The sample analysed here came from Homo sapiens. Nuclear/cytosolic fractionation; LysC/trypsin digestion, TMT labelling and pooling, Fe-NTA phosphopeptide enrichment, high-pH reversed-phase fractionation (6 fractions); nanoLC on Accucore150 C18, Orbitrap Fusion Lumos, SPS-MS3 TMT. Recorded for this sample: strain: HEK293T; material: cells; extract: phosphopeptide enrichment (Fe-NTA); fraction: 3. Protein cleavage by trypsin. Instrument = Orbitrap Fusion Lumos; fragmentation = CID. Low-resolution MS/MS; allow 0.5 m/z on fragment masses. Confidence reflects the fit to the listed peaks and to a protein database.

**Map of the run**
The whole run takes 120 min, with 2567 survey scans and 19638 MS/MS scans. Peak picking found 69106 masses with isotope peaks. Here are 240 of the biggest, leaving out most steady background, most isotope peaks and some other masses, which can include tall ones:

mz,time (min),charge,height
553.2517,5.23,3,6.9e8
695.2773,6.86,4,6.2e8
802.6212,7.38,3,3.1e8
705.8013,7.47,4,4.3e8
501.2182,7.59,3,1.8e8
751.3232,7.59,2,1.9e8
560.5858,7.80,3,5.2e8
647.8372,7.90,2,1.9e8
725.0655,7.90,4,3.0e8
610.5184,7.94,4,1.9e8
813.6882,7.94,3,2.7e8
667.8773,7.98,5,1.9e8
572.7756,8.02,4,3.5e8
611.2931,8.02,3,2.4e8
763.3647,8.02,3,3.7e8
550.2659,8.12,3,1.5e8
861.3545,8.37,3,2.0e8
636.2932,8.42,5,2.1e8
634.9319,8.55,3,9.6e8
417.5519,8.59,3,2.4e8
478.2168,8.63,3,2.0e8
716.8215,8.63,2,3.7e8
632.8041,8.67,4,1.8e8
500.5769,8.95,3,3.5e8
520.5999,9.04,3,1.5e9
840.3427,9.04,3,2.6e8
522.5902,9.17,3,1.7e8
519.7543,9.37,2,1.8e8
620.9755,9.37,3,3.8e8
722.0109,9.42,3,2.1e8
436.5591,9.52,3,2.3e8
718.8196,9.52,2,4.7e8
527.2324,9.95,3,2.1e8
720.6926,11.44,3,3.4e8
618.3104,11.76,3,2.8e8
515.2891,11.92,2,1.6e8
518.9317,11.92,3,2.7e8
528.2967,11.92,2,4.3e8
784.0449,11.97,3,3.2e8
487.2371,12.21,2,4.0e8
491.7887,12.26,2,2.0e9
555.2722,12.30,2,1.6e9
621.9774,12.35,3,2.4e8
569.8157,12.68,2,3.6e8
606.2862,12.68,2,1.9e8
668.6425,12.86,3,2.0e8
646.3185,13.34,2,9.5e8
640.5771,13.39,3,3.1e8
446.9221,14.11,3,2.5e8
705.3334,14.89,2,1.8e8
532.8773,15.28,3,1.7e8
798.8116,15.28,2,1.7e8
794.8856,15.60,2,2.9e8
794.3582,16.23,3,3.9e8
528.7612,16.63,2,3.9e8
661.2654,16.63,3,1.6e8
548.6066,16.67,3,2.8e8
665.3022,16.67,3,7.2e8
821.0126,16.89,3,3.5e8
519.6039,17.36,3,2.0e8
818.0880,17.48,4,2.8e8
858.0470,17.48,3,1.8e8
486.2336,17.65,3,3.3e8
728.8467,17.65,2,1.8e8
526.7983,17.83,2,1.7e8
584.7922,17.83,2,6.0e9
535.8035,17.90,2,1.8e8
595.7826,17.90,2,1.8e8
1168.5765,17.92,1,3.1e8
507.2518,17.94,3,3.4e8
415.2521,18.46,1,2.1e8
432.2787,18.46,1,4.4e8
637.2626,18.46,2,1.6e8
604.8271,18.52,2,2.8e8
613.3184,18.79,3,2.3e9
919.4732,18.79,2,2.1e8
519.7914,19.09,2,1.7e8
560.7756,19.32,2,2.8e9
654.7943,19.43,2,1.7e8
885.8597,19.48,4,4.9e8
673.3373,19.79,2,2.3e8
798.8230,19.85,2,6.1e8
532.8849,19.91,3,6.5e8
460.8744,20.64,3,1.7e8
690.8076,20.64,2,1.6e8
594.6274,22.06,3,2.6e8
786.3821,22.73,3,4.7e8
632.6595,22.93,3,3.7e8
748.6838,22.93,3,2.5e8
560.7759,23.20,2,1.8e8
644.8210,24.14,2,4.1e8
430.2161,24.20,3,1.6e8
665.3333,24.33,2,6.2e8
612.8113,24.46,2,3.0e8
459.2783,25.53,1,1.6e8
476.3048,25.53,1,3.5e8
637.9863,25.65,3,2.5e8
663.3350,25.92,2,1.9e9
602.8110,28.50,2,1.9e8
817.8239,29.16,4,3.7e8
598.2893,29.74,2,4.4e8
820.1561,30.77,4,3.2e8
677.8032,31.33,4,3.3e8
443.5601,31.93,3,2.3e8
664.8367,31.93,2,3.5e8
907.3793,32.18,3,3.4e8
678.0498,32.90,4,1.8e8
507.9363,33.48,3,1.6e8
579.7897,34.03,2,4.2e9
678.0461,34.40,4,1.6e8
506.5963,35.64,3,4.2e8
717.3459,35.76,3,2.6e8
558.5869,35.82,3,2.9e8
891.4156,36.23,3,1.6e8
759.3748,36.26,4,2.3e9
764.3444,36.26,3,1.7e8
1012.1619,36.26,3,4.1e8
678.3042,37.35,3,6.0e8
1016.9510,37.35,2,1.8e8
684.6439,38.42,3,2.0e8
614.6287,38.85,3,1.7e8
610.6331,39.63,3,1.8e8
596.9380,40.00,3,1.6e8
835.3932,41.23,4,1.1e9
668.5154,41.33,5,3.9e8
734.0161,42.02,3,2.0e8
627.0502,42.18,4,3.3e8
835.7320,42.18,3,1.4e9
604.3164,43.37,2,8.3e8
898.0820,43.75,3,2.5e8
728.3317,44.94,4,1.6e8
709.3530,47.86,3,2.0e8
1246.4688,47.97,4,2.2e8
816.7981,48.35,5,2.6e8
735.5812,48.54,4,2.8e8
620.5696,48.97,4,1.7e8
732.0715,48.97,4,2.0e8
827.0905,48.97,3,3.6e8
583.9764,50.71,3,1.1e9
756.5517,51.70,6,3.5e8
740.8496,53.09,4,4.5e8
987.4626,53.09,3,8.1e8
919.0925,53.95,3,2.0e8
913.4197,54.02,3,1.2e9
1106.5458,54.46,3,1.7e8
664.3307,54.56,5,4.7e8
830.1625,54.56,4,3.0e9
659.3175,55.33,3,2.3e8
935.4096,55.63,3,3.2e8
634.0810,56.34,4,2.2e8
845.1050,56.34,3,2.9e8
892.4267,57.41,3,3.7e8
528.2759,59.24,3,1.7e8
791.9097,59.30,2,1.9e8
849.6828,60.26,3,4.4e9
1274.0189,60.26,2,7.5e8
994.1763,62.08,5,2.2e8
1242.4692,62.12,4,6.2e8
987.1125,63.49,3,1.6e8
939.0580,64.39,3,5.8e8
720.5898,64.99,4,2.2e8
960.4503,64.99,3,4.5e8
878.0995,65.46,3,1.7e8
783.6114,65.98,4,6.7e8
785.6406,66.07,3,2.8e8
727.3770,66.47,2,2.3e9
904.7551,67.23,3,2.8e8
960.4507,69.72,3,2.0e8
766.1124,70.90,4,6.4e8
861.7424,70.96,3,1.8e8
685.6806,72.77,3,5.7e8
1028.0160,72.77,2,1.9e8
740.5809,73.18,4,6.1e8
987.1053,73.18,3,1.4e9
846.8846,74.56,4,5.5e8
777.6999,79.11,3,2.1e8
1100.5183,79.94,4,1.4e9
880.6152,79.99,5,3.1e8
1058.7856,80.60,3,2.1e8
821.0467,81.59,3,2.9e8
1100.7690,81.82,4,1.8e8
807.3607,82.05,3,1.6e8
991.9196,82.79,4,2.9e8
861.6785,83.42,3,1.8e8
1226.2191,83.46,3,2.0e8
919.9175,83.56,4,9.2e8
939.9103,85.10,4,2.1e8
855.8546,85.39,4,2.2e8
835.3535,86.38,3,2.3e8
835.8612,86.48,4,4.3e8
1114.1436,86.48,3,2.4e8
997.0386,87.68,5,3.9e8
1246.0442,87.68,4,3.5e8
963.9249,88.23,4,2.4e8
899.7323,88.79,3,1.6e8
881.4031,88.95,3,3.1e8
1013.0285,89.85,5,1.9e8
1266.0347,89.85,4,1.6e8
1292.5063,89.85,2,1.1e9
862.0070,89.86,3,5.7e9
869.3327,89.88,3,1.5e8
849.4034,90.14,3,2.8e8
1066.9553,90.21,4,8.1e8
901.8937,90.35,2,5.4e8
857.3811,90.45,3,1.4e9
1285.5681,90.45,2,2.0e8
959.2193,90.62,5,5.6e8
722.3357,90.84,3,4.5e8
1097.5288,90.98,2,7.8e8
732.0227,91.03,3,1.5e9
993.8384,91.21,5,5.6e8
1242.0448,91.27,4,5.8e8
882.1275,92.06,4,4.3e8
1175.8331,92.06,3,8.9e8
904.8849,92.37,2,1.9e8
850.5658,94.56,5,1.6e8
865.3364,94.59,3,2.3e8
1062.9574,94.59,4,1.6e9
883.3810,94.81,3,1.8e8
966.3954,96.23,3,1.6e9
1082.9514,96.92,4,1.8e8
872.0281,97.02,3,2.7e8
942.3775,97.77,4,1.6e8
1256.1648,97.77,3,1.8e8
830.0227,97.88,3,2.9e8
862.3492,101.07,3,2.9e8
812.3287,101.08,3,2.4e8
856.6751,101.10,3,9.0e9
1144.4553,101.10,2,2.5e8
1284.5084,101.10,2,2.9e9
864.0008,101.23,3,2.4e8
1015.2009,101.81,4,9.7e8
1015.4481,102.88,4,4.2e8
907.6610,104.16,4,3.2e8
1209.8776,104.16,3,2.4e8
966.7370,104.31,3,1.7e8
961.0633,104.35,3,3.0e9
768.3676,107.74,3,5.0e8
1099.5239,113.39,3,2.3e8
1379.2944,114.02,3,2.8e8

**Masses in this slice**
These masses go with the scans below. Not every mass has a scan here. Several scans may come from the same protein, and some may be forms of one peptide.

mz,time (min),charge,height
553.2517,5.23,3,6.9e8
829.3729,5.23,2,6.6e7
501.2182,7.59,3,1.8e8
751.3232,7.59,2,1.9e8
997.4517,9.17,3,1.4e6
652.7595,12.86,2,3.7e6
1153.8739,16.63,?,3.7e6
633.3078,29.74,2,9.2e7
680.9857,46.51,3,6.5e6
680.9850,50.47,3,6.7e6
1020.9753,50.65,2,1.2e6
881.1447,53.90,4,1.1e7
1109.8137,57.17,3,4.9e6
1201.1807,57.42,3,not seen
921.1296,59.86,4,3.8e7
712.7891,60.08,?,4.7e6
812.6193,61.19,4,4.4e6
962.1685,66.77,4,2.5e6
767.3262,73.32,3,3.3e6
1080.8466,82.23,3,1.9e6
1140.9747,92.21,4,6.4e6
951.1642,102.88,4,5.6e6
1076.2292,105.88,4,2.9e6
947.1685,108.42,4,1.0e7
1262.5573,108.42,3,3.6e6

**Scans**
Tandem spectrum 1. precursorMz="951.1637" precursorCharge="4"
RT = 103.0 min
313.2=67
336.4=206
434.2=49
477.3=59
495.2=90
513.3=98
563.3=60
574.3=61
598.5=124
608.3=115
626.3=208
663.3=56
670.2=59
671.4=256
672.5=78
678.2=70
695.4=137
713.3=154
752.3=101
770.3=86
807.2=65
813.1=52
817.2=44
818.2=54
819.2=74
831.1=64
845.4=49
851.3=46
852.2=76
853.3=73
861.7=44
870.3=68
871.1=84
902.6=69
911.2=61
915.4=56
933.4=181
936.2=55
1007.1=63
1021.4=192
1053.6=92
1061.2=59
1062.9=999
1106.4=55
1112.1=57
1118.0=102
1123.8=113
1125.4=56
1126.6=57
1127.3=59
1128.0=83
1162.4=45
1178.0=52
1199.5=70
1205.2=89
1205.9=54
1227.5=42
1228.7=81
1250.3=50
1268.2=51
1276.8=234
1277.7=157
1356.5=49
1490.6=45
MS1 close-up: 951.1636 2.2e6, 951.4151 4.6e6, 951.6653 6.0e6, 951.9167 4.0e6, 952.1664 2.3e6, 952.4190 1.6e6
Sequence: [Acetyl]-M[Oxidation]EDPFEEADQPTTEPGMVLDSVEAGDTT[Phospho]PPTK[TMT6plex]
ID confidence: 85%
Alternative assignments: [Acetyl]-M[Oxidation]EDPFEEADQPTTEPGMVLDSVEAGDT[Phospho]TPPTK[TMT6plex], probability 10%
Protein: Phosphatase and actin regulator 4 (PHACTR4, Q8IZ21)
Fragment ions for the first candidate:
- 336.4: y(4)^2+
- 434.2: b(3)
- 513.3: b(4)-H2O
- 563.3: y(8)^2+
- 574.3: y(3)
- 663.3: y(10)^2+
- 671.4: y(4)
- 672.5: y(4) isotope
- 678.2: b(5)
- 713.3: y(11)^2+
- 807.2: b(6)
- 871.1: y(15)-H3PO4^2+
- 936.2: b(7)
- 1053.6: y(18)-H2O^2+
- 1062.9: y(18)^2+
- 1118.0: y(19)-H2O^2+
- 1125.4: y(8)
- 1127.3: y(19)^2+
- 1250.3: b(10)
- 1276.8: y(22)^2+

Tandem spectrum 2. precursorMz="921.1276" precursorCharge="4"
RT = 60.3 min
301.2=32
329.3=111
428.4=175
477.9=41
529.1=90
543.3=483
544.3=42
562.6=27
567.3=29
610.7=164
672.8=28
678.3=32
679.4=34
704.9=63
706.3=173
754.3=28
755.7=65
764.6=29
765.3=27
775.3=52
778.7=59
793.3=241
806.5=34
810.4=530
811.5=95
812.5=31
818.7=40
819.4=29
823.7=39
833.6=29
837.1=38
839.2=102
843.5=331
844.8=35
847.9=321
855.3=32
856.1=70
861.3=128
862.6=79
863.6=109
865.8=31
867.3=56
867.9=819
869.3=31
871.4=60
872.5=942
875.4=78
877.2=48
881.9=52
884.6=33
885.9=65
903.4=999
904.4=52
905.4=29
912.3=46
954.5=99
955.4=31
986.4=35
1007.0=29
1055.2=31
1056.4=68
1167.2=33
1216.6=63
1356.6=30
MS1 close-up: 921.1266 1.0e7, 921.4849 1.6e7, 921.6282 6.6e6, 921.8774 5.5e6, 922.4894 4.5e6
Sequence: [TMT6plex]-VAEPGAEATS[Phospho]S[Phospho]T[Phospho]GEESGS[Phospho]EHPPAVPMHNK[TMT6plex]
ID confidence: 15%
Alternative assignments: [TMT6plex]-VAEPGAEATS[Phospho]S[Phospho]TGEES[Phospho]GS[Phospho]EHPPAVPMHNK[TMT6plex], probability 15%; [TMT6plex]-VAEPGAEAT[Phospho]S[Phospho]S[Phospho]TGEESGS[Phospho]EHPPAVPMHNK[TMT6plex], probability 5%; [TMT6plex]-VAEPGAEATS[Phospho]ST[Phospho]GEES[Phospho]GS[Phospho]EHPPAVPMHNK[TMT6plex], probability 5%
Protein: Ribosomal RNA processing protein 1 homolog B (RRP1B, Q14684), if the peptide is right
Fragment ions for the first candidate:
- 301.2: a(1)
- 329.3: b(1)
- 428.4: y(5)^2+
- 529.1: b(3)
- 610.7: y(9)^2+
- 754.3: b(6)
- 806.5: y(13)-H3PO4^2+
- 954.5: y(6) or b(8)
- 1056.4: y(17)^2+
- 1356.6: y(10)

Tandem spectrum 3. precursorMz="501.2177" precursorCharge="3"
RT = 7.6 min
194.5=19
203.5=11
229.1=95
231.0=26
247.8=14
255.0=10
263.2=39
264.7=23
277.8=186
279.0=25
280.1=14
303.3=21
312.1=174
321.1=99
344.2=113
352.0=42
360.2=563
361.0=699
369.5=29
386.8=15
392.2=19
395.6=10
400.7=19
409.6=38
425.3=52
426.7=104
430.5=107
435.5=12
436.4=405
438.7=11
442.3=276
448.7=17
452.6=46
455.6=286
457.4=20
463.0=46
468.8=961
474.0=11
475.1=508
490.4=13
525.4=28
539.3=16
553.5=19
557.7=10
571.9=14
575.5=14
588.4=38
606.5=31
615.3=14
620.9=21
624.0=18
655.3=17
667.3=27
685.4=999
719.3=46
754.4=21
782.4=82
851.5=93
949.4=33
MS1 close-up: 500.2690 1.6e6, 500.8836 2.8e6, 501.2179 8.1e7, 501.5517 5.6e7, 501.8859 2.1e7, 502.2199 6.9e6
Sequence: [TMT6plex]-RS[Phospho]PS[Phospho]PYYSR
ID confidence: 95%
Protein: Transformer-2 protein homolog alpha (TRA2A, Q13595) (or a close relative)
Fragment ions:
- 360.2: b(4)-H3PO4^2+
- 425.3: y(3)
- 426.7: y(6)^2+
- 455.6: b(2)-H3PO4
- 468.8: prec-H3PO4^3+
- 475.1: y(7)^2+
- 525.4: a(2)
- 588.4: y(4)
- 620.9: b(7)^2+
- 685.4: y(5)
- 719.3: b(4)-H3PO4
- 754.4: y(6)-H3PO4
- 851.5: y(7)-H3PO4
- 949.4: y(7)

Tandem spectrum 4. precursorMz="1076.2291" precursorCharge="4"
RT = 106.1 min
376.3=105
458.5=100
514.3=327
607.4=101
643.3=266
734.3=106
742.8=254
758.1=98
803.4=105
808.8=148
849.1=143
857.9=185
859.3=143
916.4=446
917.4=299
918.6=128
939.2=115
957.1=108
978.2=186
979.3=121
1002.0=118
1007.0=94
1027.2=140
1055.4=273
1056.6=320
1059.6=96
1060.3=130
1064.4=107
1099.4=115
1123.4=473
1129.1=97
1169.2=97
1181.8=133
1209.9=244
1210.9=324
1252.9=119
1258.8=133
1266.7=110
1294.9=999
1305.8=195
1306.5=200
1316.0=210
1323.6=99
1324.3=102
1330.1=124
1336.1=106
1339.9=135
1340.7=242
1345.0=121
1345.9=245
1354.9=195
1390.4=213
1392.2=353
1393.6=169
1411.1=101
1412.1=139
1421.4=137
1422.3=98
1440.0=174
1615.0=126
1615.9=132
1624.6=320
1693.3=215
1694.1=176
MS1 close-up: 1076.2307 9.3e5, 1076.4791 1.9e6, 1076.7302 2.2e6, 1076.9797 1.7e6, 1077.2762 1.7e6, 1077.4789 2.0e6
Sequence: [TMT6plex]-GDSEDGS[Phospho]PSGTNAETPSGDDFSLSLADTNLPSEVEPELR
ID confidence: 35%
Alternative assignments: [TMT6plex]-GDS[Phospho]EDGSPSGTNAETPSGDDFSLSLADTNLPSEVEPELR, probability 20%
Protein: Protein Njmu-R1 (C17orf75, Q9HAS0), if the peptide is right
Fragment ions for the first candidate:
- 514.3: y(4)
- 643.3: y(5)
- 859.3: b(7)-H3PO4
- 1055.4: y(9)
- 1123.4: b(9)-H2O
- 1210.9: b(22)^2+
- 1294.9: y(24)^2+
- 1345.0: y(25)^2+
- 1393.6: b(26)-H2O^2+
- 1411.1: b(27)-H3PO4^2+
- 1624.6: b(30)^2+ or y(31)^2+

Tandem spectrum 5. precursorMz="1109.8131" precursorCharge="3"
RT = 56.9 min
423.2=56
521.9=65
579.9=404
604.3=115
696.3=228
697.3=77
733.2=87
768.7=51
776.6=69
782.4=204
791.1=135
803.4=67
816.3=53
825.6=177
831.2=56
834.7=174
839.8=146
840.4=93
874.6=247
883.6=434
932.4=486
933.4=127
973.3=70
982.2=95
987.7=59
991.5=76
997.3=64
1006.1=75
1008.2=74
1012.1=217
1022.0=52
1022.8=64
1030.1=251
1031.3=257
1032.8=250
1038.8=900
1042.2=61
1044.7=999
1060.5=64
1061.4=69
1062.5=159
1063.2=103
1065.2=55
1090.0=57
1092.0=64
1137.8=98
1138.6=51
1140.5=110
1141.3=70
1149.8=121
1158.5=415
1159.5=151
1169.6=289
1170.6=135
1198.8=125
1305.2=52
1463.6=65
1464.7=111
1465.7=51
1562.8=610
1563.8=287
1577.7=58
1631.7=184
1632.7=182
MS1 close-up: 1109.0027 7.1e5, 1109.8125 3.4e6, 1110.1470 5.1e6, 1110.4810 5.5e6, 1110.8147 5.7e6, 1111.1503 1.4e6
Sequence: no reliable match

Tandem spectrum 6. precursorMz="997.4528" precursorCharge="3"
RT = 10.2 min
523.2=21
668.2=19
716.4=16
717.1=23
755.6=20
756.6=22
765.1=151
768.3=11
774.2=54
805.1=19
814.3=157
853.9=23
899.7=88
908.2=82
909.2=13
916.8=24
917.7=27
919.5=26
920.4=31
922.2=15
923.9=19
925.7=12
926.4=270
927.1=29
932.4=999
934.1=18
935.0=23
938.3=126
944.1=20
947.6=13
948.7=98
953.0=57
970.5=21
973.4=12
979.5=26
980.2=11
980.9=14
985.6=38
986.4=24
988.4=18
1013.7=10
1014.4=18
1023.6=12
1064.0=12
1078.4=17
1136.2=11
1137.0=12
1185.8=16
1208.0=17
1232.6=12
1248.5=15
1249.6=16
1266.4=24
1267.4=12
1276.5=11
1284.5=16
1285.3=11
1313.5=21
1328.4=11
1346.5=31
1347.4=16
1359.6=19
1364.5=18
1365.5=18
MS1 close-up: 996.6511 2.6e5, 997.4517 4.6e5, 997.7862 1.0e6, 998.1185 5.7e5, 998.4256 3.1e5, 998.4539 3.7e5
Sequence: [TMT6plex]-SHSGTS[Phospho]PDNTAPPPPPPRPQPS[Phospho]HSR
ID confidence: 20%
Alternative assignments: [TMT6plex]-SHSGTS[Phospho]PDNTAPPPPPPRPQPSHS[Phospho]R, probability 20%; [TMT6plex]-S[Phospho]HSGTSPDNTAPPPPPPRPQPS[Phospho]HSR, probability 15%; [TMT6plex]-S[Phospho]HSGTSPDNTAPPPPPPRPQPSHS[Phospho]R, probability 15%
Protein: RalBP1-associated Eps domain-containing protein 1 (REPS1, Q96D71), if the peptide is right
Fragment ions for the first candidate:
- 756.6: y(13)-H2O^2+
- 814.3: y(14)^2+
- 899.7: y(16)^2+
- 908.2: y(17)-H3PO4^2+
- 1346.5: b(11)-H2O
- 1347.4: b(11)-H2O isotope

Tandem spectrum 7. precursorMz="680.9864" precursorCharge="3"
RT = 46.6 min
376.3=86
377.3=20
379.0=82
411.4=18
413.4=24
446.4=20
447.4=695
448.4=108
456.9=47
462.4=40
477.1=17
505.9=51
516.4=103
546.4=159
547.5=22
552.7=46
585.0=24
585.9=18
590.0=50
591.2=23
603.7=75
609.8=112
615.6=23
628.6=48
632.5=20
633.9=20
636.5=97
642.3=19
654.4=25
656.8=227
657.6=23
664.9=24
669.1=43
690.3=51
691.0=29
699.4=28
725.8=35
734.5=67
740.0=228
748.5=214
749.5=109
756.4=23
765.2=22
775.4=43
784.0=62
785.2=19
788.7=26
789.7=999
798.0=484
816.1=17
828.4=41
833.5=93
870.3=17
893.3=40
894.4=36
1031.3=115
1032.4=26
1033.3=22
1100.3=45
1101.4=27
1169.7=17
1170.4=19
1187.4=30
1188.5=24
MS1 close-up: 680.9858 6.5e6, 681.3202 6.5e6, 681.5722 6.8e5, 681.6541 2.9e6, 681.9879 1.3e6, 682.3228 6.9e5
Sequence: [TMT6plex]-T[Phospho]PTSS[Phospho]PASS[Phospho]PLVAK[TMT6plex]
ID confidence: 55%
Alternative assignments: [TMT6plex]-T[Phospho]PTS[Phospho]SPASS[Phospho]PLVAK[TMT6plex], probability 15%; [TMT6plex]-T[Phospho]PT[Phospho]SSPASS[Phospho]PLVAK[TMT6plex], probability 10%; [TMT6plex]-TPTS[Phospho]S[Phospho]PASS[Phospho]PLVAK[TMT6plex], probability 10%
Protein: Ribosomal RNA processing protein 1 homolog B (RRP1B, Q14684)
Fragment ions for the first candidate:
- 376.3: y(1)
- 377.3: y(1) isotope
- 379.0: y(5)^2+
- 413.4: y(6)-H3PO4^2+
- 447.4: y(2)
- 448.4: y(2) isotope
- 456.9: y(7)-H3PO4^2+
- 462.4: y(6)^2+
- 505.9: y(7)^2+
- 516.4: b(7)^2+
- 546.4: y(3)
- 547.5: y(3) isotope
- 590.0: y(9)^2+
- 699.4: b(11)-H3PO4^2+
- 748.5: b(11)^2+
- 756.4: y(5)
- 798.0: b(12)^2+
- 833.5: b(13)^2+
- 1031.3: b(7)
- 1032.4: b(7) isotope
- 1187.4: b(9)-H3PO4
- 1188.5: b(9)-H3PO4 isotope

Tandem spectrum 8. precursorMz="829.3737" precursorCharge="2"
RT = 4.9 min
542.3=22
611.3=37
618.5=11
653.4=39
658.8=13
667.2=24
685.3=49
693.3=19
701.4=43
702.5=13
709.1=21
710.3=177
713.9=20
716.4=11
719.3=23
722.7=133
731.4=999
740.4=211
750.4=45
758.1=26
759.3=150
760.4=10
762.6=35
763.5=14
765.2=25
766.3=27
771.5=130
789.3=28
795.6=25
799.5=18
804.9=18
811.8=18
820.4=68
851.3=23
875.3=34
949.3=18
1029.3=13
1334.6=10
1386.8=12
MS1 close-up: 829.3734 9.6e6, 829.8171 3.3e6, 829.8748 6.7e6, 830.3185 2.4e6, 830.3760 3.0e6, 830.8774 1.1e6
Sequence: [TMT6plex]-RRS[Phospho]PS[Phospho]PYYSR
ID confidence: 45%
Alternative assignments: [TMT6plex]-RRS[Phospho]PSPYYS[Phospho]R, probability 40%
Protein: Transformer-2 protein homolog alpha (TRA2A, Q13595) (or a close relative)
Fragment ions for the first candidate:
- 542.3: b(2)
- 611.3: b(3)-H3PO4
- 667.2: y(5)-H2O
- 685.3: y(5)
- 789.3: b(4)-NH3
- 820.4: prec-H2O^2+
- 851.3: y(7)-H3PO4
- 875.3: b(5)-H3PO4

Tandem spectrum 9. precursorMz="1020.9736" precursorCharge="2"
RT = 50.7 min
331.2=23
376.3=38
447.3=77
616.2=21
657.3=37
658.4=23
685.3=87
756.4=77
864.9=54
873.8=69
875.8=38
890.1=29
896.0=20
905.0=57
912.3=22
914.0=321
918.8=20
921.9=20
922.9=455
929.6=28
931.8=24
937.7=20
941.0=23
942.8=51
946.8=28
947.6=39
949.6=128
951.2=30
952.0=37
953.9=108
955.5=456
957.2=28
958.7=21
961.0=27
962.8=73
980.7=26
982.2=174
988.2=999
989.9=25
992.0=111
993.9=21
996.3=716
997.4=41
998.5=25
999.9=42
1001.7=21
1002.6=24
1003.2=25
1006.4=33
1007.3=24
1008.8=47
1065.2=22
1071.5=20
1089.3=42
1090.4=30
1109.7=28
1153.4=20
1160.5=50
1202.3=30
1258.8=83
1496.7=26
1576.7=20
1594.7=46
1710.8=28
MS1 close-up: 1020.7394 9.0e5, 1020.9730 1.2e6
Sequence: [TMT6plex]-TPTSS[Phospho]PAS[Phospho]S[Phospho]PLVAK[TMT6plex]
ID confidence: 75%
Protein: Ribosomal RNA processing protein 1 homolog B (RRP1B, Q14684), if the peptide is right
Fragment ions:
- 331.2: b(1)
- 376.3: y(1)
- 447.3: y(2)
- 616.2: b(4)
- 685.3: b(5)-H3PO4
- 756.4: y(5)
- 1160.5: y(9)-H3PO4
- 1258.8: y(9)
- 1496.7: b(12)-H3PO4
- 1576.7: b(12)-H2O
- 1594.7: b(12)
- 1710.8: y(13)

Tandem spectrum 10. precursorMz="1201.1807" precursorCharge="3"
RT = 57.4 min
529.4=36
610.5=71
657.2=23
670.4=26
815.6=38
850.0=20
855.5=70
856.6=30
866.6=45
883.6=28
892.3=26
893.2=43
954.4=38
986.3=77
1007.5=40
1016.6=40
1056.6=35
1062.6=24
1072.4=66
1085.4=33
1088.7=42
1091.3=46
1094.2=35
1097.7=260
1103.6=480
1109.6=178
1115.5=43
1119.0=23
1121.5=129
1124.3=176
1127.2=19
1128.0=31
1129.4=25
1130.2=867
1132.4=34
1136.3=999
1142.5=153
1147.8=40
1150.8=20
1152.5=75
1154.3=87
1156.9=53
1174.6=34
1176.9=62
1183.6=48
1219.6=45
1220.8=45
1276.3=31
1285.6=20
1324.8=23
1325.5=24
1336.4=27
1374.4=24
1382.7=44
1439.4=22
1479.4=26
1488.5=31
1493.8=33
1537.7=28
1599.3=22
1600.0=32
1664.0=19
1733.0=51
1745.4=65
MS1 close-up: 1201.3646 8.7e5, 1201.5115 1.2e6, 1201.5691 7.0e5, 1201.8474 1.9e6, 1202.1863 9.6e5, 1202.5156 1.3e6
Sequence: [TMT6plex]-VAEPGAEATSS[Phospho]T[Phospho]GEES[Phospho]GSEHPPAVPMHNK[TMT6plex]
ID confidence: 20%
Alternative assignments: [TMT6plex]-VAEPGAEATS[Phospho]ST[Phospho]GEES[Phospho]GSEHPPAVPMHNK[TMT6plex], probability 10%; [TMT6plex]-VAEPGAEAT[Phospho]S[Phospho]STGEES[Phospho]GSEHPPAVPMHNK[TMT6plex], probability 10%; [TMT6plex]-VAEPGAEATS[Phospho]S[Phospho]TGEES[Phospho]GSEHPPAVPMHNK[TMT6plex], probability 10%
Protein: Ribosomal RNA processing protein 1 homolog B (RRP1B, Q14684), if the peptide is right
Fragment ions for the first candidate:
- 529.4: b(3)
- 855.5: y(5)
- 856.6: y(5) isotope
- 1056.6: y(17)^2+
- 1097.7: y(18)-H3PO4^2+
- 1124.3: b(10)-H2O
- 1142.5: b(10)
- 1219.6: y(9)

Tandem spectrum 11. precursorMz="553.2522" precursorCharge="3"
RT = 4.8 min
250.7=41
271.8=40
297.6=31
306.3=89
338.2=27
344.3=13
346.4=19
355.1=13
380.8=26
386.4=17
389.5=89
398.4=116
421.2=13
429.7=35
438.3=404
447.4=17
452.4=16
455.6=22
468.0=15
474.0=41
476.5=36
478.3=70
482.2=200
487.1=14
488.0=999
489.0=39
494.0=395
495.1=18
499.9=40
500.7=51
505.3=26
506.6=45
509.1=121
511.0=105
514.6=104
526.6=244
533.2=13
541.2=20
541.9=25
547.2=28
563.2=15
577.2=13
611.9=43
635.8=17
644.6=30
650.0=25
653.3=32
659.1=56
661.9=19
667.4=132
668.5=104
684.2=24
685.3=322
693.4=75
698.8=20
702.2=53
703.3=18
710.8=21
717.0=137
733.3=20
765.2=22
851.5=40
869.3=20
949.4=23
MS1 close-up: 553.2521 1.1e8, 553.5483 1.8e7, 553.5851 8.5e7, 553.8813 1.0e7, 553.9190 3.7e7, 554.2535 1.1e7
Sequence: [TMT6plex]-RRS[Phospho]PS[Phospho]PYYSR
ID confidence: 80%
Alternative assignments: [TMT6plex]-RRS[Phospho]PSPYYS[Phospho]R, probability 15%
Protein: Transformer-2 protein homolog alpha (TRA2A, Q13595) (or a close relative)
Fragment ions for the first candidate:
- 271.8: b(2)^2+
- 306.3: b(3)-H3PO4^2+
- 438.3: b(5)-H3PO4^2+
- 526.6: b(6)-H2O^2+
- 650.0: b(8)-H3PO4^2+
- 667.4: y(5)-H2O
- 685.3: y(5)
- 693.4: b(9)-H3PO4^2+
- 851.5: y(7)-H3PO4
- 949.4: y(7)

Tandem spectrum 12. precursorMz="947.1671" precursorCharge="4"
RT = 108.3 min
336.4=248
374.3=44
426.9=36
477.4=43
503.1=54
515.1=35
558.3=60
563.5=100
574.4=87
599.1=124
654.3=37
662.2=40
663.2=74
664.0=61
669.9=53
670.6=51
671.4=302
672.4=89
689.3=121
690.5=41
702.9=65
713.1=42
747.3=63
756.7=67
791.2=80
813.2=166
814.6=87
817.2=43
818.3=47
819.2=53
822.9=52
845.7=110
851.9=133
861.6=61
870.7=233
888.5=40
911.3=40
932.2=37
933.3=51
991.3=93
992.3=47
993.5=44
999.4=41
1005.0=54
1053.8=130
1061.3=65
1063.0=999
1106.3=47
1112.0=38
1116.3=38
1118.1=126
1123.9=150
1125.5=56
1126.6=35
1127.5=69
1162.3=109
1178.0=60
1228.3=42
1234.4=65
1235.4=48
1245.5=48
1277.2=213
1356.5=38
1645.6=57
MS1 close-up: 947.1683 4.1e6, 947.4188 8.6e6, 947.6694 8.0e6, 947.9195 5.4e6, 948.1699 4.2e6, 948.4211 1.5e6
Compared with scan 1, the neutral mass is about 15.99 Da lighter. Recurring here: scan 1's y(3), y(4), y(4)^2+, y(8), y(8)^2+, y(18)^2+ and y(19)^2+. Shifted by that mass: that scan's b(5) to 662.2, b(6) to 791.2, b(10) to 1234.4.
Sequence: [Acetyl]-MEDPFEEADQPTTEPGMVLDSVEAGDTT[Phospho]PPTK[TMT6plex]
ID confidence: 80%
Alternative assignments: [Acetyl]-MEDPFEEADQPTTEPGMVLDSVEAGDT[Phospho]TPPTK[TMT6plex], probability 15%
Protein: Phosphatase and actin regulator 4 (PHACTR4, Q8IZ21)
Fragment ions for the first candidate:
- 336.4: y(4)^2+
- 515.1: b(4)
- 563.5: y(8)^2+
- 574.4: y(3)
- 599.1: y(9)^2+
- 654.3: y(4)-NH3
- 662.2: b(5)
- 671.4: y(4)
- 672.4: y(4) isotope
- 791.2: b(6)
- 870.7: y(14)^2+
- 991.3: b(8)
- 992.3: b(8) isotope
- 1005.0: y(17)-H2O^2+
- 1053.8: y(18)-H2O^2+ or y(18)-NH3^2+
- 1063.0: y(18)^2+
- 1106.3: b(9)
- 1118.1: y(19)-H2O^2+
- 1125.5: y(8)
- 1126.6: y(8) isotope
- 1127.5: y(19)^2+
- 1234.4: b(10)
- 1235.4: b(10) isotope
- 1645.6: b(14)-NH3

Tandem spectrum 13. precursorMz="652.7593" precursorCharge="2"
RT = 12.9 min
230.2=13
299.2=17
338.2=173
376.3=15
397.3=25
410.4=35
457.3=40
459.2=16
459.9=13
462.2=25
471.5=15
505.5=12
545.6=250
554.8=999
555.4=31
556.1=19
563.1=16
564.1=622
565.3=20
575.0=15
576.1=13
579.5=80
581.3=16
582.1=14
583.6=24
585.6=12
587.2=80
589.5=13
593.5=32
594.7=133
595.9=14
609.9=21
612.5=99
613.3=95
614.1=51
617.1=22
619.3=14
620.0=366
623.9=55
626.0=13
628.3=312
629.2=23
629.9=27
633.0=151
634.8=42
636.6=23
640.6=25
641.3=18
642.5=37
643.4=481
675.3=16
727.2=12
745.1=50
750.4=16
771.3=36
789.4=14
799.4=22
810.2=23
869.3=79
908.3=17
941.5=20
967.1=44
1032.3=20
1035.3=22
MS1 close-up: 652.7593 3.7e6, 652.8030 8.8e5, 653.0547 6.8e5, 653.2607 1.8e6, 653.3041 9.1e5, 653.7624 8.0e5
Sequence: [TMT6plex]-S[Phospho]YT[Phospho]PEYR
ID confidence: 99%
Protein: Transformer-2 protein homolog alpha (TRA2A, Q13595)
Fragment ions:
- 338.2: y(2)
- 462.2: b(2)-H3PO4
- 564.1: y(4)
- 565.3: y(4) isotope
- 643.4: prec-H2O^2+
- 745.1: y(5)
- 869.3: b(5)-H3PO4
- 967.1: b(5)
- 1032.3: b(6)-H3PO4

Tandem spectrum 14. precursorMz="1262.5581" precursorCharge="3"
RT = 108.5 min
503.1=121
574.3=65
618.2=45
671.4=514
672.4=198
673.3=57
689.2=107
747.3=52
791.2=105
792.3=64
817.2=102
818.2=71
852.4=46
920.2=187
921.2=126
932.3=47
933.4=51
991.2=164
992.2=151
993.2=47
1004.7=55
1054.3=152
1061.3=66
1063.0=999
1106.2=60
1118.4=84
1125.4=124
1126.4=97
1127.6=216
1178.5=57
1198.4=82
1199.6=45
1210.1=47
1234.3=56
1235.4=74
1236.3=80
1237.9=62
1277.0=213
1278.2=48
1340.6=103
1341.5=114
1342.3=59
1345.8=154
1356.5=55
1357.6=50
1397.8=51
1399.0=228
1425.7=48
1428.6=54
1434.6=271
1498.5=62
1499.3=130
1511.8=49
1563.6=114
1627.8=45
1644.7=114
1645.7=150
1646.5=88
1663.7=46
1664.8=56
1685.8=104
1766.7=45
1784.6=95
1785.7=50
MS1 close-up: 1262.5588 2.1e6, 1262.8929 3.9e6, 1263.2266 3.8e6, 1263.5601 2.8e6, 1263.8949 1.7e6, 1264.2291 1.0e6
Relative to scan 1, the neutral mass is about 15.97 Da lighter. Shared peaks include scan 1's y(3), y(4), y(8), y(18)^2+ and y(22)^2+. Moved by the same mass: scan 1's b(6) to 791.2, b(7) to 920.2, b(10) to 1234.3.
Sequence: [Acetyl]-MEDPFEEADQPTTEPGMVLDSVEAGDTT[Phospho]PPTK[TMT6plex]
ID confidence: 85%
Alternative assignments: [Acetyl]-MEDPFEEADQPTTEPGMVLDSVEAGDT[Phospho]TPPTK[TMT6plex], probability 5%
Protein: Phosphatase and actin regulator 4 (PHACTR4, Q8IZ21)
Fragment ions for the first candidate:
- 574.3: y(3)
- 671.4: y(4)
- 672.4: y(4) isotope
- 791.2: b(6)
- 792.3: b(6) isotope
- 852.4: y(5)
- 920.2: b(7)
- 921.2: b(7) isotope
- 991.2: b(8)
- 1063.0: y(18)^2+
- 1106.2: b(9)
- 1118.4: y(19)-NH3^2+ or y(19)-H2O^2+
- 1125.4: y(8)
- 1126.4: y(8) isotope
- 1178.5: y(9)-H2O
- 1234.3: b(10)
- 1277.0: y(22)^2+
- 1340.6: y(23)^2+
- 1511.8: y(12)
- 1645.7: b(14)-NH3
- 1646.5: b(14)-NH3 isotope

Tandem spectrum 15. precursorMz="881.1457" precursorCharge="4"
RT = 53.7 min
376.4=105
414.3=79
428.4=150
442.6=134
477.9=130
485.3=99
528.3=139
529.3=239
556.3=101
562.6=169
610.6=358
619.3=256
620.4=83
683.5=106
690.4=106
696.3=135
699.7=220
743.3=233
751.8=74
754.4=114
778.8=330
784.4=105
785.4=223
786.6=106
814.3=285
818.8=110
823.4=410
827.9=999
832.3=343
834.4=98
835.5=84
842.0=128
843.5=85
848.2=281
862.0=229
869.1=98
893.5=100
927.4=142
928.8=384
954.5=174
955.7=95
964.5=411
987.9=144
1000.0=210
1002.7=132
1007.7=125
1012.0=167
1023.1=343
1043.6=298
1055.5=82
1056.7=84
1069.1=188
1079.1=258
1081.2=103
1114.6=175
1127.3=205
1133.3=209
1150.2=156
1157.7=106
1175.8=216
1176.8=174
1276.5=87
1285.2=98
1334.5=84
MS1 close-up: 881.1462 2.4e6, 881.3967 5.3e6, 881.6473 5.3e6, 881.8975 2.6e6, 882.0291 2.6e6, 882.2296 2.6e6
Sequence: [TMT6plex]-VAEPGAEATS[Phospho]STGEES[Phospho]GSEHPPAVPMHNK[TMT6plex]
ID confidence: 20%
Alternative assignments: [TMT6plex]-VAEPGAEATSS[Phospho]TGEES[Phospho]GSEHPPAVPMHNK[TMT6plex], probability 15%; [TMT6plex]-VAEPGAEATS[Phospho]STGEESGS[Phospho]EHPPAVPMHNK[TMT6plex], probability 10%; [TMT6plex]-VAEPGAEATSST[Phospho]GEES[Phospho]GSEHPPAVPMHNK[TMT6plex], probability 10%
Protein: Ribosomal RNA processing protein 1 homolog B (RRP1B, Q14684), if the peptide is right
Fragment ions for the first candidate:
- 376.4: y(1)
- 428.4: y(5)^2+
- 477.9: y(6)^2+ or b(8)^2+
- 529.3: b(3)
- 610.6: y(9)^2+
- 683.5: b(5)
- 754.4: b(6)
- 814.3: b(15)-H3PO4^2+
- 823.4: y(20)^3+
- 954.5: y(6) or b(8)
- 1055.5: b(9)
- 1056.7: y(17)^2+

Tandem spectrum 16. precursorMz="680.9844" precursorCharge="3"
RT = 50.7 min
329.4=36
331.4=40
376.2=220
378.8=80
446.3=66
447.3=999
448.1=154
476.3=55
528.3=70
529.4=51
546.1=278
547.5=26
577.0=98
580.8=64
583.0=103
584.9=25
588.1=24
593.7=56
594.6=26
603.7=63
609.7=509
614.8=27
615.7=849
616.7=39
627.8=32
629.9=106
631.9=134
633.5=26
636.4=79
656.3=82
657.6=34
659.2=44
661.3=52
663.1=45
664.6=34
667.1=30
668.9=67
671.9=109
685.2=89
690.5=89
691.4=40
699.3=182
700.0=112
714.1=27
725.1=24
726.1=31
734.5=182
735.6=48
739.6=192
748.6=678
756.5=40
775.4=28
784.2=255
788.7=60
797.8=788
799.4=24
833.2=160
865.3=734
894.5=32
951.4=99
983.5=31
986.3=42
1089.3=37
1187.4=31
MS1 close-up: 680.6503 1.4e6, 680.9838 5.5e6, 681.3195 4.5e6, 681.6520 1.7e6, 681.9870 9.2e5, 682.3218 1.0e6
Sequence: [TMT6plex]-TPTSS[Phospho]PAS[Phospho]S[Phospho]PLVAK[TMT6plex]
ID confidence: 85%
Alternative assignments: [TMT6plex]-TPTS[Phospho]SPAS[Phospho]S[Phospho]PLVAK[TMT6plex], probability 10%
Protein: Ribosomal RNA processing protein 1 homolog B (RRP1B, Q14684)
Fragment ions for the first candidate:
- 331.4: b(1)
- 376.2: y(1)
- 378.8: y(5)^2+
- 447.3: y(2)
- 448.1: y(2) isotope
- 476.3: b(7)^2+
- 528.3: y(3)-H2O
- 546.1: y(7)^2+ or y(3)
- 580.8: y(9)-H3PO4^2+
- 629.9: y(9)^2+
- 664.6: y(10)-H3PO4^2+
- 685.2: b(5)-H3PO4
- 699.3: b(11)-H3PO4^2+
- 739.6: b(11)-H2O^2+ or y(5)-NH3
- 748.6: b(11)^2+
- 756.5: y(5)
- 784.2: b(13)-H3PO4^2+
- 797.8: b(12)^2+
- 833.2: b(13)^2+
- 951.4: b(7)
- 1187.4: b(9)-H3PO4

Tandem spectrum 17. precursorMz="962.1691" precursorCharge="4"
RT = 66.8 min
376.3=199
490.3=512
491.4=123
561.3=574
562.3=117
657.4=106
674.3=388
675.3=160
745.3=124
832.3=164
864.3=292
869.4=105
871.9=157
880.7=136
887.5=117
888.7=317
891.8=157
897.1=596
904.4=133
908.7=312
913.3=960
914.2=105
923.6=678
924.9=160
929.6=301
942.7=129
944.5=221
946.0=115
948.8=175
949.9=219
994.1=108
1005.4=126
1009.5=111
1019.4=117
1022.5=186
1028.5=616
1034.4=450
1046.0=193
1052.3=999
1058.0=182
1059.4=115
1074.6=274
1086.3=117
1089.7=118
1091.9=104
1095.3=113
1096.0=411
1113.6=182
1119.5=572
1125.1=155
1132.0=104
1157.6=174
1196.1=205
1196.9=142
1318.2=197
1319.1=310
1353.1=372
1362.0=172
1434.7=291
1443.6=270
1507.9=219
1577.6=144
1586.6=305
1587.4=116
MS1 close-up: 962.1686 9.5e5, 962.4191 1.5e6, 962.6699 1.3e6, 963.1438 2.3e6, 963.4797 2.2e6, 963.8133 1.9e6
Sequence: [TMT6plex]-ES[Phospho]DSDSEGPIQYRDEEDEDESYQSALANK[TMT6plex] as its M+1 isotope
ID confidence: 30%
Alternative assignments: [TMT6plex]-ESDS[Phospho]DSEGPIQYRDEEDEDESYQSALANK[TMT6plex] as its M+1 isotope, probability 30%; [TMT6plex]-ESDSDS[Phospho]EGPIQYRDEEDEDESYQSALANK[TMT6plex] as its M+1 isotope, probability 15%; [TMT6plex]-ESDSDSEGPIQY[Phospho]RDEEDEDESYQSALANK[TMT6plex] as its M+1 isotope, probability 10%
Protein: Phosphatase and actin regulator 4 (PHACTR4, Q8IZ21)
Fragment ions for the first candidate:
- 376.3: y(1)
- 490.3: y(2)
- 491.4: y(2) isotope
- 561.3: y(3)
- 562.3: y(3) isotope
- 657.4: y(4)-NH3
- 674.3: y(4)
- 675.3: y(4) isotope
- 745.3: b(5)-H3PO4 or y(5)
- 832.3: y(6) or b(6)-H3PO4
- 887.5: b(13)^2+
- 929.6: y(22)^3+
- 1009.5: b(15)^2+
- 1059.4: b(7)
- 1196.1: y(18)^2+ or b(18)^2+
- 1318.2: b(20)^2+
- 1362.0: b(21)^2+
- 1586.6: b(25)^2+

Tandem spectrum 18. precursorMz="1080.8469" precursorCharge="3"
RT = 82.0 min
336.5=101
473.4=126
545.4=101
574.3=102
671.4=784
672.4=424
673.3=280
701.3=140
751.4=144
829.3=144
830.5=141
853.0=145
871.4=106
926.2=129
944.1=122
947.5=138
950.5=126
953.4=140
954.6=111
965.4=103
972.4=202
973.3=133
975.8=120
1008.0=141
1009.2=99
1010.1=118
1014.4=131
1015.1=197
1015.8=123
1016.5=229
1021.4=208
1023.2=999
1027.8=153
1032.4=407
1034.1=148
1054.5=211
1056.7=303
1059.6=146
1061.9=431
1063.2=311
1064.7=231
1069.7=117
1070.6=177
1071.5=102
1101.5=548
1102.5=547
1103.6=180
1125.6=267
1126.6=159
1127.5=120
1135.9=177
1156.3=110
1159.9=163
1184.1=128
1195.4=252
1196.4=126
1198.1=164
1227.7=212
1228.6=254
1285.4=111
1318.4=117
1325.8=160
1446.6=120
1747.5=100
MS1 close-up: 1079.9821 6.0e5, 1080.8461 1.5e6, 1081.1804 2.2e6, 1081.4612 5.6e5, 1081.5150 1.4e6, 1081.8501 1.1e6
Against scan 1, this peptide measures about 561.11 Da lighter. The peaks in common include scan 1's y(3), y(4) and y(8).
Sequence: [TMT6plex]-EADQPTTEPGM[Oxidation]VLDSVEAGDTT[Phospho]PPTK[TMT6plex]
ID confidence: 80%
Alternative assignments: [TMT6plex]-EADQPTTEPGM[Oxidation]VLDSVEAGDT[Phospho]TPPTK[TMT6plex], probability 20%
Protein: Phosphatase and actin regulator 4 (PHACTR4, Q8IZ21)
Fragment ions for the first candidate:
- 574.3: y(3)
- 671.4: y(4)
- 672.4: y(4) isotope
- 751.4: b(12)^2+
- 871.4: b(6)
- 953.4: y(6)
- 972.4: b(7)
- 973.3: b(7) isotope
- 1023.2: b(17)^2+
- 1070.6: y(18)^2+
- 1101.5: b(8)
- 1125.6: y(8)
- 1126.6: y(8) isotope
- 1285.4: b(22)^2+ or b(23)-H3PO4^2+

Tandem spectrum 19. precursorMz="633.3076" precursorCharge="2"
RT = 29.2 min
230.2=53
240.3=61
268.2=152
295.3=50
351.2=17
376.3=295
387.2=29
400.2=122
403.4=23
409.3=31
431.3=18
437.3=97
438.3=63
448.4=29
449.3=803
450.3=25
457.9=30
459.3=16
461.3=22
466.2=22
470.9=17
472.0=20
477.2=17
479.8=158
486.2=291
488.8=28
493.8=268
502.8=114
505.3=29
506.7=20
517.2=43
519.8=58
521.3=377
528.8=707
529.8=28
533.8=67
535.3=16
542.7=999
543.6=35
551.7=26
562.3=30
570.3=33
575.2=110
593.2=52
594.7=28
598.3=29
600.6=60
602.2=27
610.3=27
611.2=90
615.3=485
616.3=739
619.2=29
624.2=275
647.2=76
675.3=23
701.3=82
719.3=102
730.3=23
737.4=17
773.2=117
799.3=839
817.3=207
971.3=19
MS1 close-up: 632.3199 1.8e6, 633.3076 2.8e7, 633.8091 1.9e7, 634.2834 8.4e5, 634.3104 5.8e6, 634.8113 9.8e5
Sequence: [TMT6plex]-AHT[Phospho]PTPGIY
ID confidence: 99%
Protein: Transformer-2 protein homolog alpha (TRA2A, Q13595)
Fragment ions:
- 295.3: y(2)
- 437.3: b(7)-H3PO4^2+
- 449.3: y(4)
- 450.3: y(4) isotope
- 486.2: b(7)^2+
- 493.8: b(8)-H3PO4^2+
- 521.3: b(3)-H3PO4
- 542.7: b(8)^2+
- 619.2: b(3)
- 624.2: prec-H2O^2+
- 647.2: y(6)
- 719.3: b(5)-H3PO4
- 730.3: y(7)-H3PO4
- 799.3: b(5)-H2O
- 817.3: b(5)

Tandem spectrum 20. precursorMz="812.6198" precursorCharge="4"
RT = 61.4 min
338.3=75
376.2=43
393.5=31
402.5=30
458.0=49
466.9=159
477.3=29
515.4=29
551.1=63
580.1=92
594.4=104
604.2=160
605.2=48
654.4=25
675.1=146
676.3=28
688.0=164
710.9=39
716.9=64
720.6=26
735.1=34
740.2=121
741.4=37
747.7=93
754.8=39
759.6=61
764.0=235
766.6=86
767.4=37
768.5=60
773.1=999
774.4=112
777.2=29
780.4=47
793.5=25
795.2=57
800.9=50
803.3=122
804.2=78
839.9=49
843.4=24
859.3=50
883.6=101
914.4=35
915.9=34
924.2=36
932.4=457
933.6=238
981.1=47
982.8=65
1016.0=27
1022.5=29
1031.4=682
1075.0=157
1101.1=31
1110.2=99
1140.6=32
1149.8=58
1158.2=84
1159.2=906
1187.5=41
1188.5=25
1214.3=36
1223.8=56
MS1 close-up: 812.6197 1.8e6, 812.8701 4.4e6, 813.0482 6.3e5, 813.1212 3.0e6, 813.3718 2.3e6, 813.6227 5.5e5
Sequence: [TMT6plex]-TSADAQEPASPVVSPQQS[Phospho]PPTS[Phospho]PHTWR
ID confidence: 55%
Alternative assignments: [TMT6plex]-TSADAQEPASPVVSPQQS[Phospho]PPTSPHT[Phospho]WR, probability 10%; [TMT6plex]-TSADAQEPASPVVS[Phospho]PQQSPPTS[Phospho]PHTWR, probability 10%
Protein: RalBP1-associated Eps domain-containing protein 1 (REPS1, Q96D71), if the peptide is right
Fragment ions for the first candidate:
- 466.9: b(7)^2+
- 580.1: y(9)^2+
- 594.4: b(10)^2+
- 604.2: b(4)
- 605.2: b(4) isotope
- 675.1: b(5)
- 676.3: b(5) isotope
- 740.2: y(19)^3+ or y(20)-H3PO4^3+
- 773.1: y(20)^3+
- 803.3: b(6)
- 804.2: b(6) isotope
- 839.9: y(13)^2+
- 883.6: y(14)^2+
- 932.4: b(7)
- 1031.4: y(17)^2+
- 1075.0: y(18)^2+
- 1110.2: y(19)^2+
- 1158.2: y(9) or y(20)^2+
- 1187.5: b(10)
- 1188.5: b(10) isotope

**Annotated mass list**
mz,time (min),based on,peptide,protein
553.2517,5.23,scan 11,[TMT6plex]-RRS[Phospho]PS[Phospho]PYYSR (site uncertain),TRA2A (or a close relative)
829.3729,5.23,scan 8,[TMT6plex]-RRS[Phospho]PS[Phospho]PYYSR (site uncertain),TRA2A (or a close relative)
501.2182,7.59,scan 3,[TMT6plex]-RS[Phospho]PS[Phospho]PYYSR,TRA2A (or a close relative)
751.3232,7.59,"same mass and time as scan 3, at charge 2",[TMT6plex]-RS[Phospho]PS[Phospho]PYYSR,TRA2A (or a close relative)
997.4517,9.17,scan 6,[TMT6plex]-SHSGTS[Phospho]PDNTAPPPPPPRPQPS[Phospho]HSR (only a guess),"REPS1, if the peptide is right"
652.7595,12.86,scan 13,[TMT6plex]-S[Phospho]YT[Phospho]PEYR,TRA2A
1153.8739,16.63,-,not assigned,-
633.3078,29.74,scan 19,[TMT6plex]-AHT[Phospho]PTPGIY,TRA2A
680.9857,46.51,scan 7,[TMT6plex]-T[Phospho]PTSS[Phospho]PASS[Phospho]PLVAK[TMT6plex] (site uncertain),RRP1B
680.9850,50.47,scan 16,[TMT6plex]-TPTSS[Phospho]PAS[Phospho]S[Phospho]PLVAK[TMT6plex] (site uncertain),RRP1B
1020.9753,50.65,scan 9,[TMT6plex]-TPTSS[Phospho]PAS[Phospho]S[Phospho]PLVAK[TMT6plex] (uncertain),"RRP1B, if the peptide is right"
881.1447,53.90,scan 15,[TMT6plex]-VAEPGAEATS[Phospho]STGEES[Phospho]GSEHPPAVPMHNK[TMT6plex] (only a guess),"RRP1B, if the peptide is right"
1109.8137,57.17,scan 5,not assigned,-
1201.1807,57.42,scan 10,[TMT6plex]-VAEPGAEATSS[Phospho]T[Phospho]GEES[Phospho]GSEHPPAVPMHNK[TMT6plex] (only a guess),"RRP1B, if the peptide is right"
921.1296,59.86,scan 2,[TMT6plex]-VAEPGAEATS[Phospho]S[Phospho]T[Phospho]GEESGS[Phospho]EHPPAVPMHNK[TMT6plex] (only a guess),"RRP1B, if the peptide is right"
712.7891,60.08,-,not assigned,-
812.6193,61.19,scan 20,[TMT6plex]-TSADAQEPASPVVSPQQS[Phospho]PPTS[Phospho]PHTWR (uncertain),"REPS1, if the peptide is right"
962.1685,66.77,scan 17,[TMT6plex]-ES[Phospho]DSDSEGPIQYRDEEDEDESYQSALANK[TMT6plex] as its M+1 isotope (site uncertain),PHACTR4
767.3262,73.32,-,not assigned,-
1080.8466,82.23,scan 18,[TMT6plex]-EADQPTTEPGM[Oxidation]VLDSVEAGDTT[Phospho]PPTK[TMT6plex] (site uncertain),PHACTR4
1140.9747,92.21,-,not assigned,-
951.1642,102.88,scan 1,[Acetyl]-M[Oxidation]EDPFEEADQPTTEPGMVLDSVEAGDTT[Phospho]PPTK[TMT6plex] (site uncertain),PHACTR4
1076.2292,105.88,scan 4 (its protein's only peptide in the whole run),[TMT6plex]-GDSEDGS[Phospho]PSGTNAETPSGDDFSLSLADTNLPSEVEPELR (only a guess),"C17orf75, if the peptide is right (rests on one peptide)"
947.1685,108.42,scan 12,[Acetyl]-MEDPFEEADQPTTEPGMVLDSVEAGDTT[Phospho]PPTK[TMT6plex] (site uncertain),PHACTR4
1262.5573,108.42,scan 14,[Acetyl]-MEDPFEEADQPTTEPGMVLDSVEAGDTT[Phospho]PPTK[TMT6plex] (site uncertain),PHACTR4

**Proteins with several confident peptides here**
- Scans 1, 12, 14, 17 and 18: 3 peptides of Phosphatase and actin regulator 4 (PHACTR4, Q8IZ21). These scans cover residues 1-32 and 513-541 of its 702 residues.
- Scans 3, 8, 11, 13 and 19: 4 peptides of Transformer-2 protein homolog alpha (TRA2A, Q13595). These scans cover residues 86-92, 200-208 and 258-267 of its 282 residues. 2 of the peptides could also come from a close relative.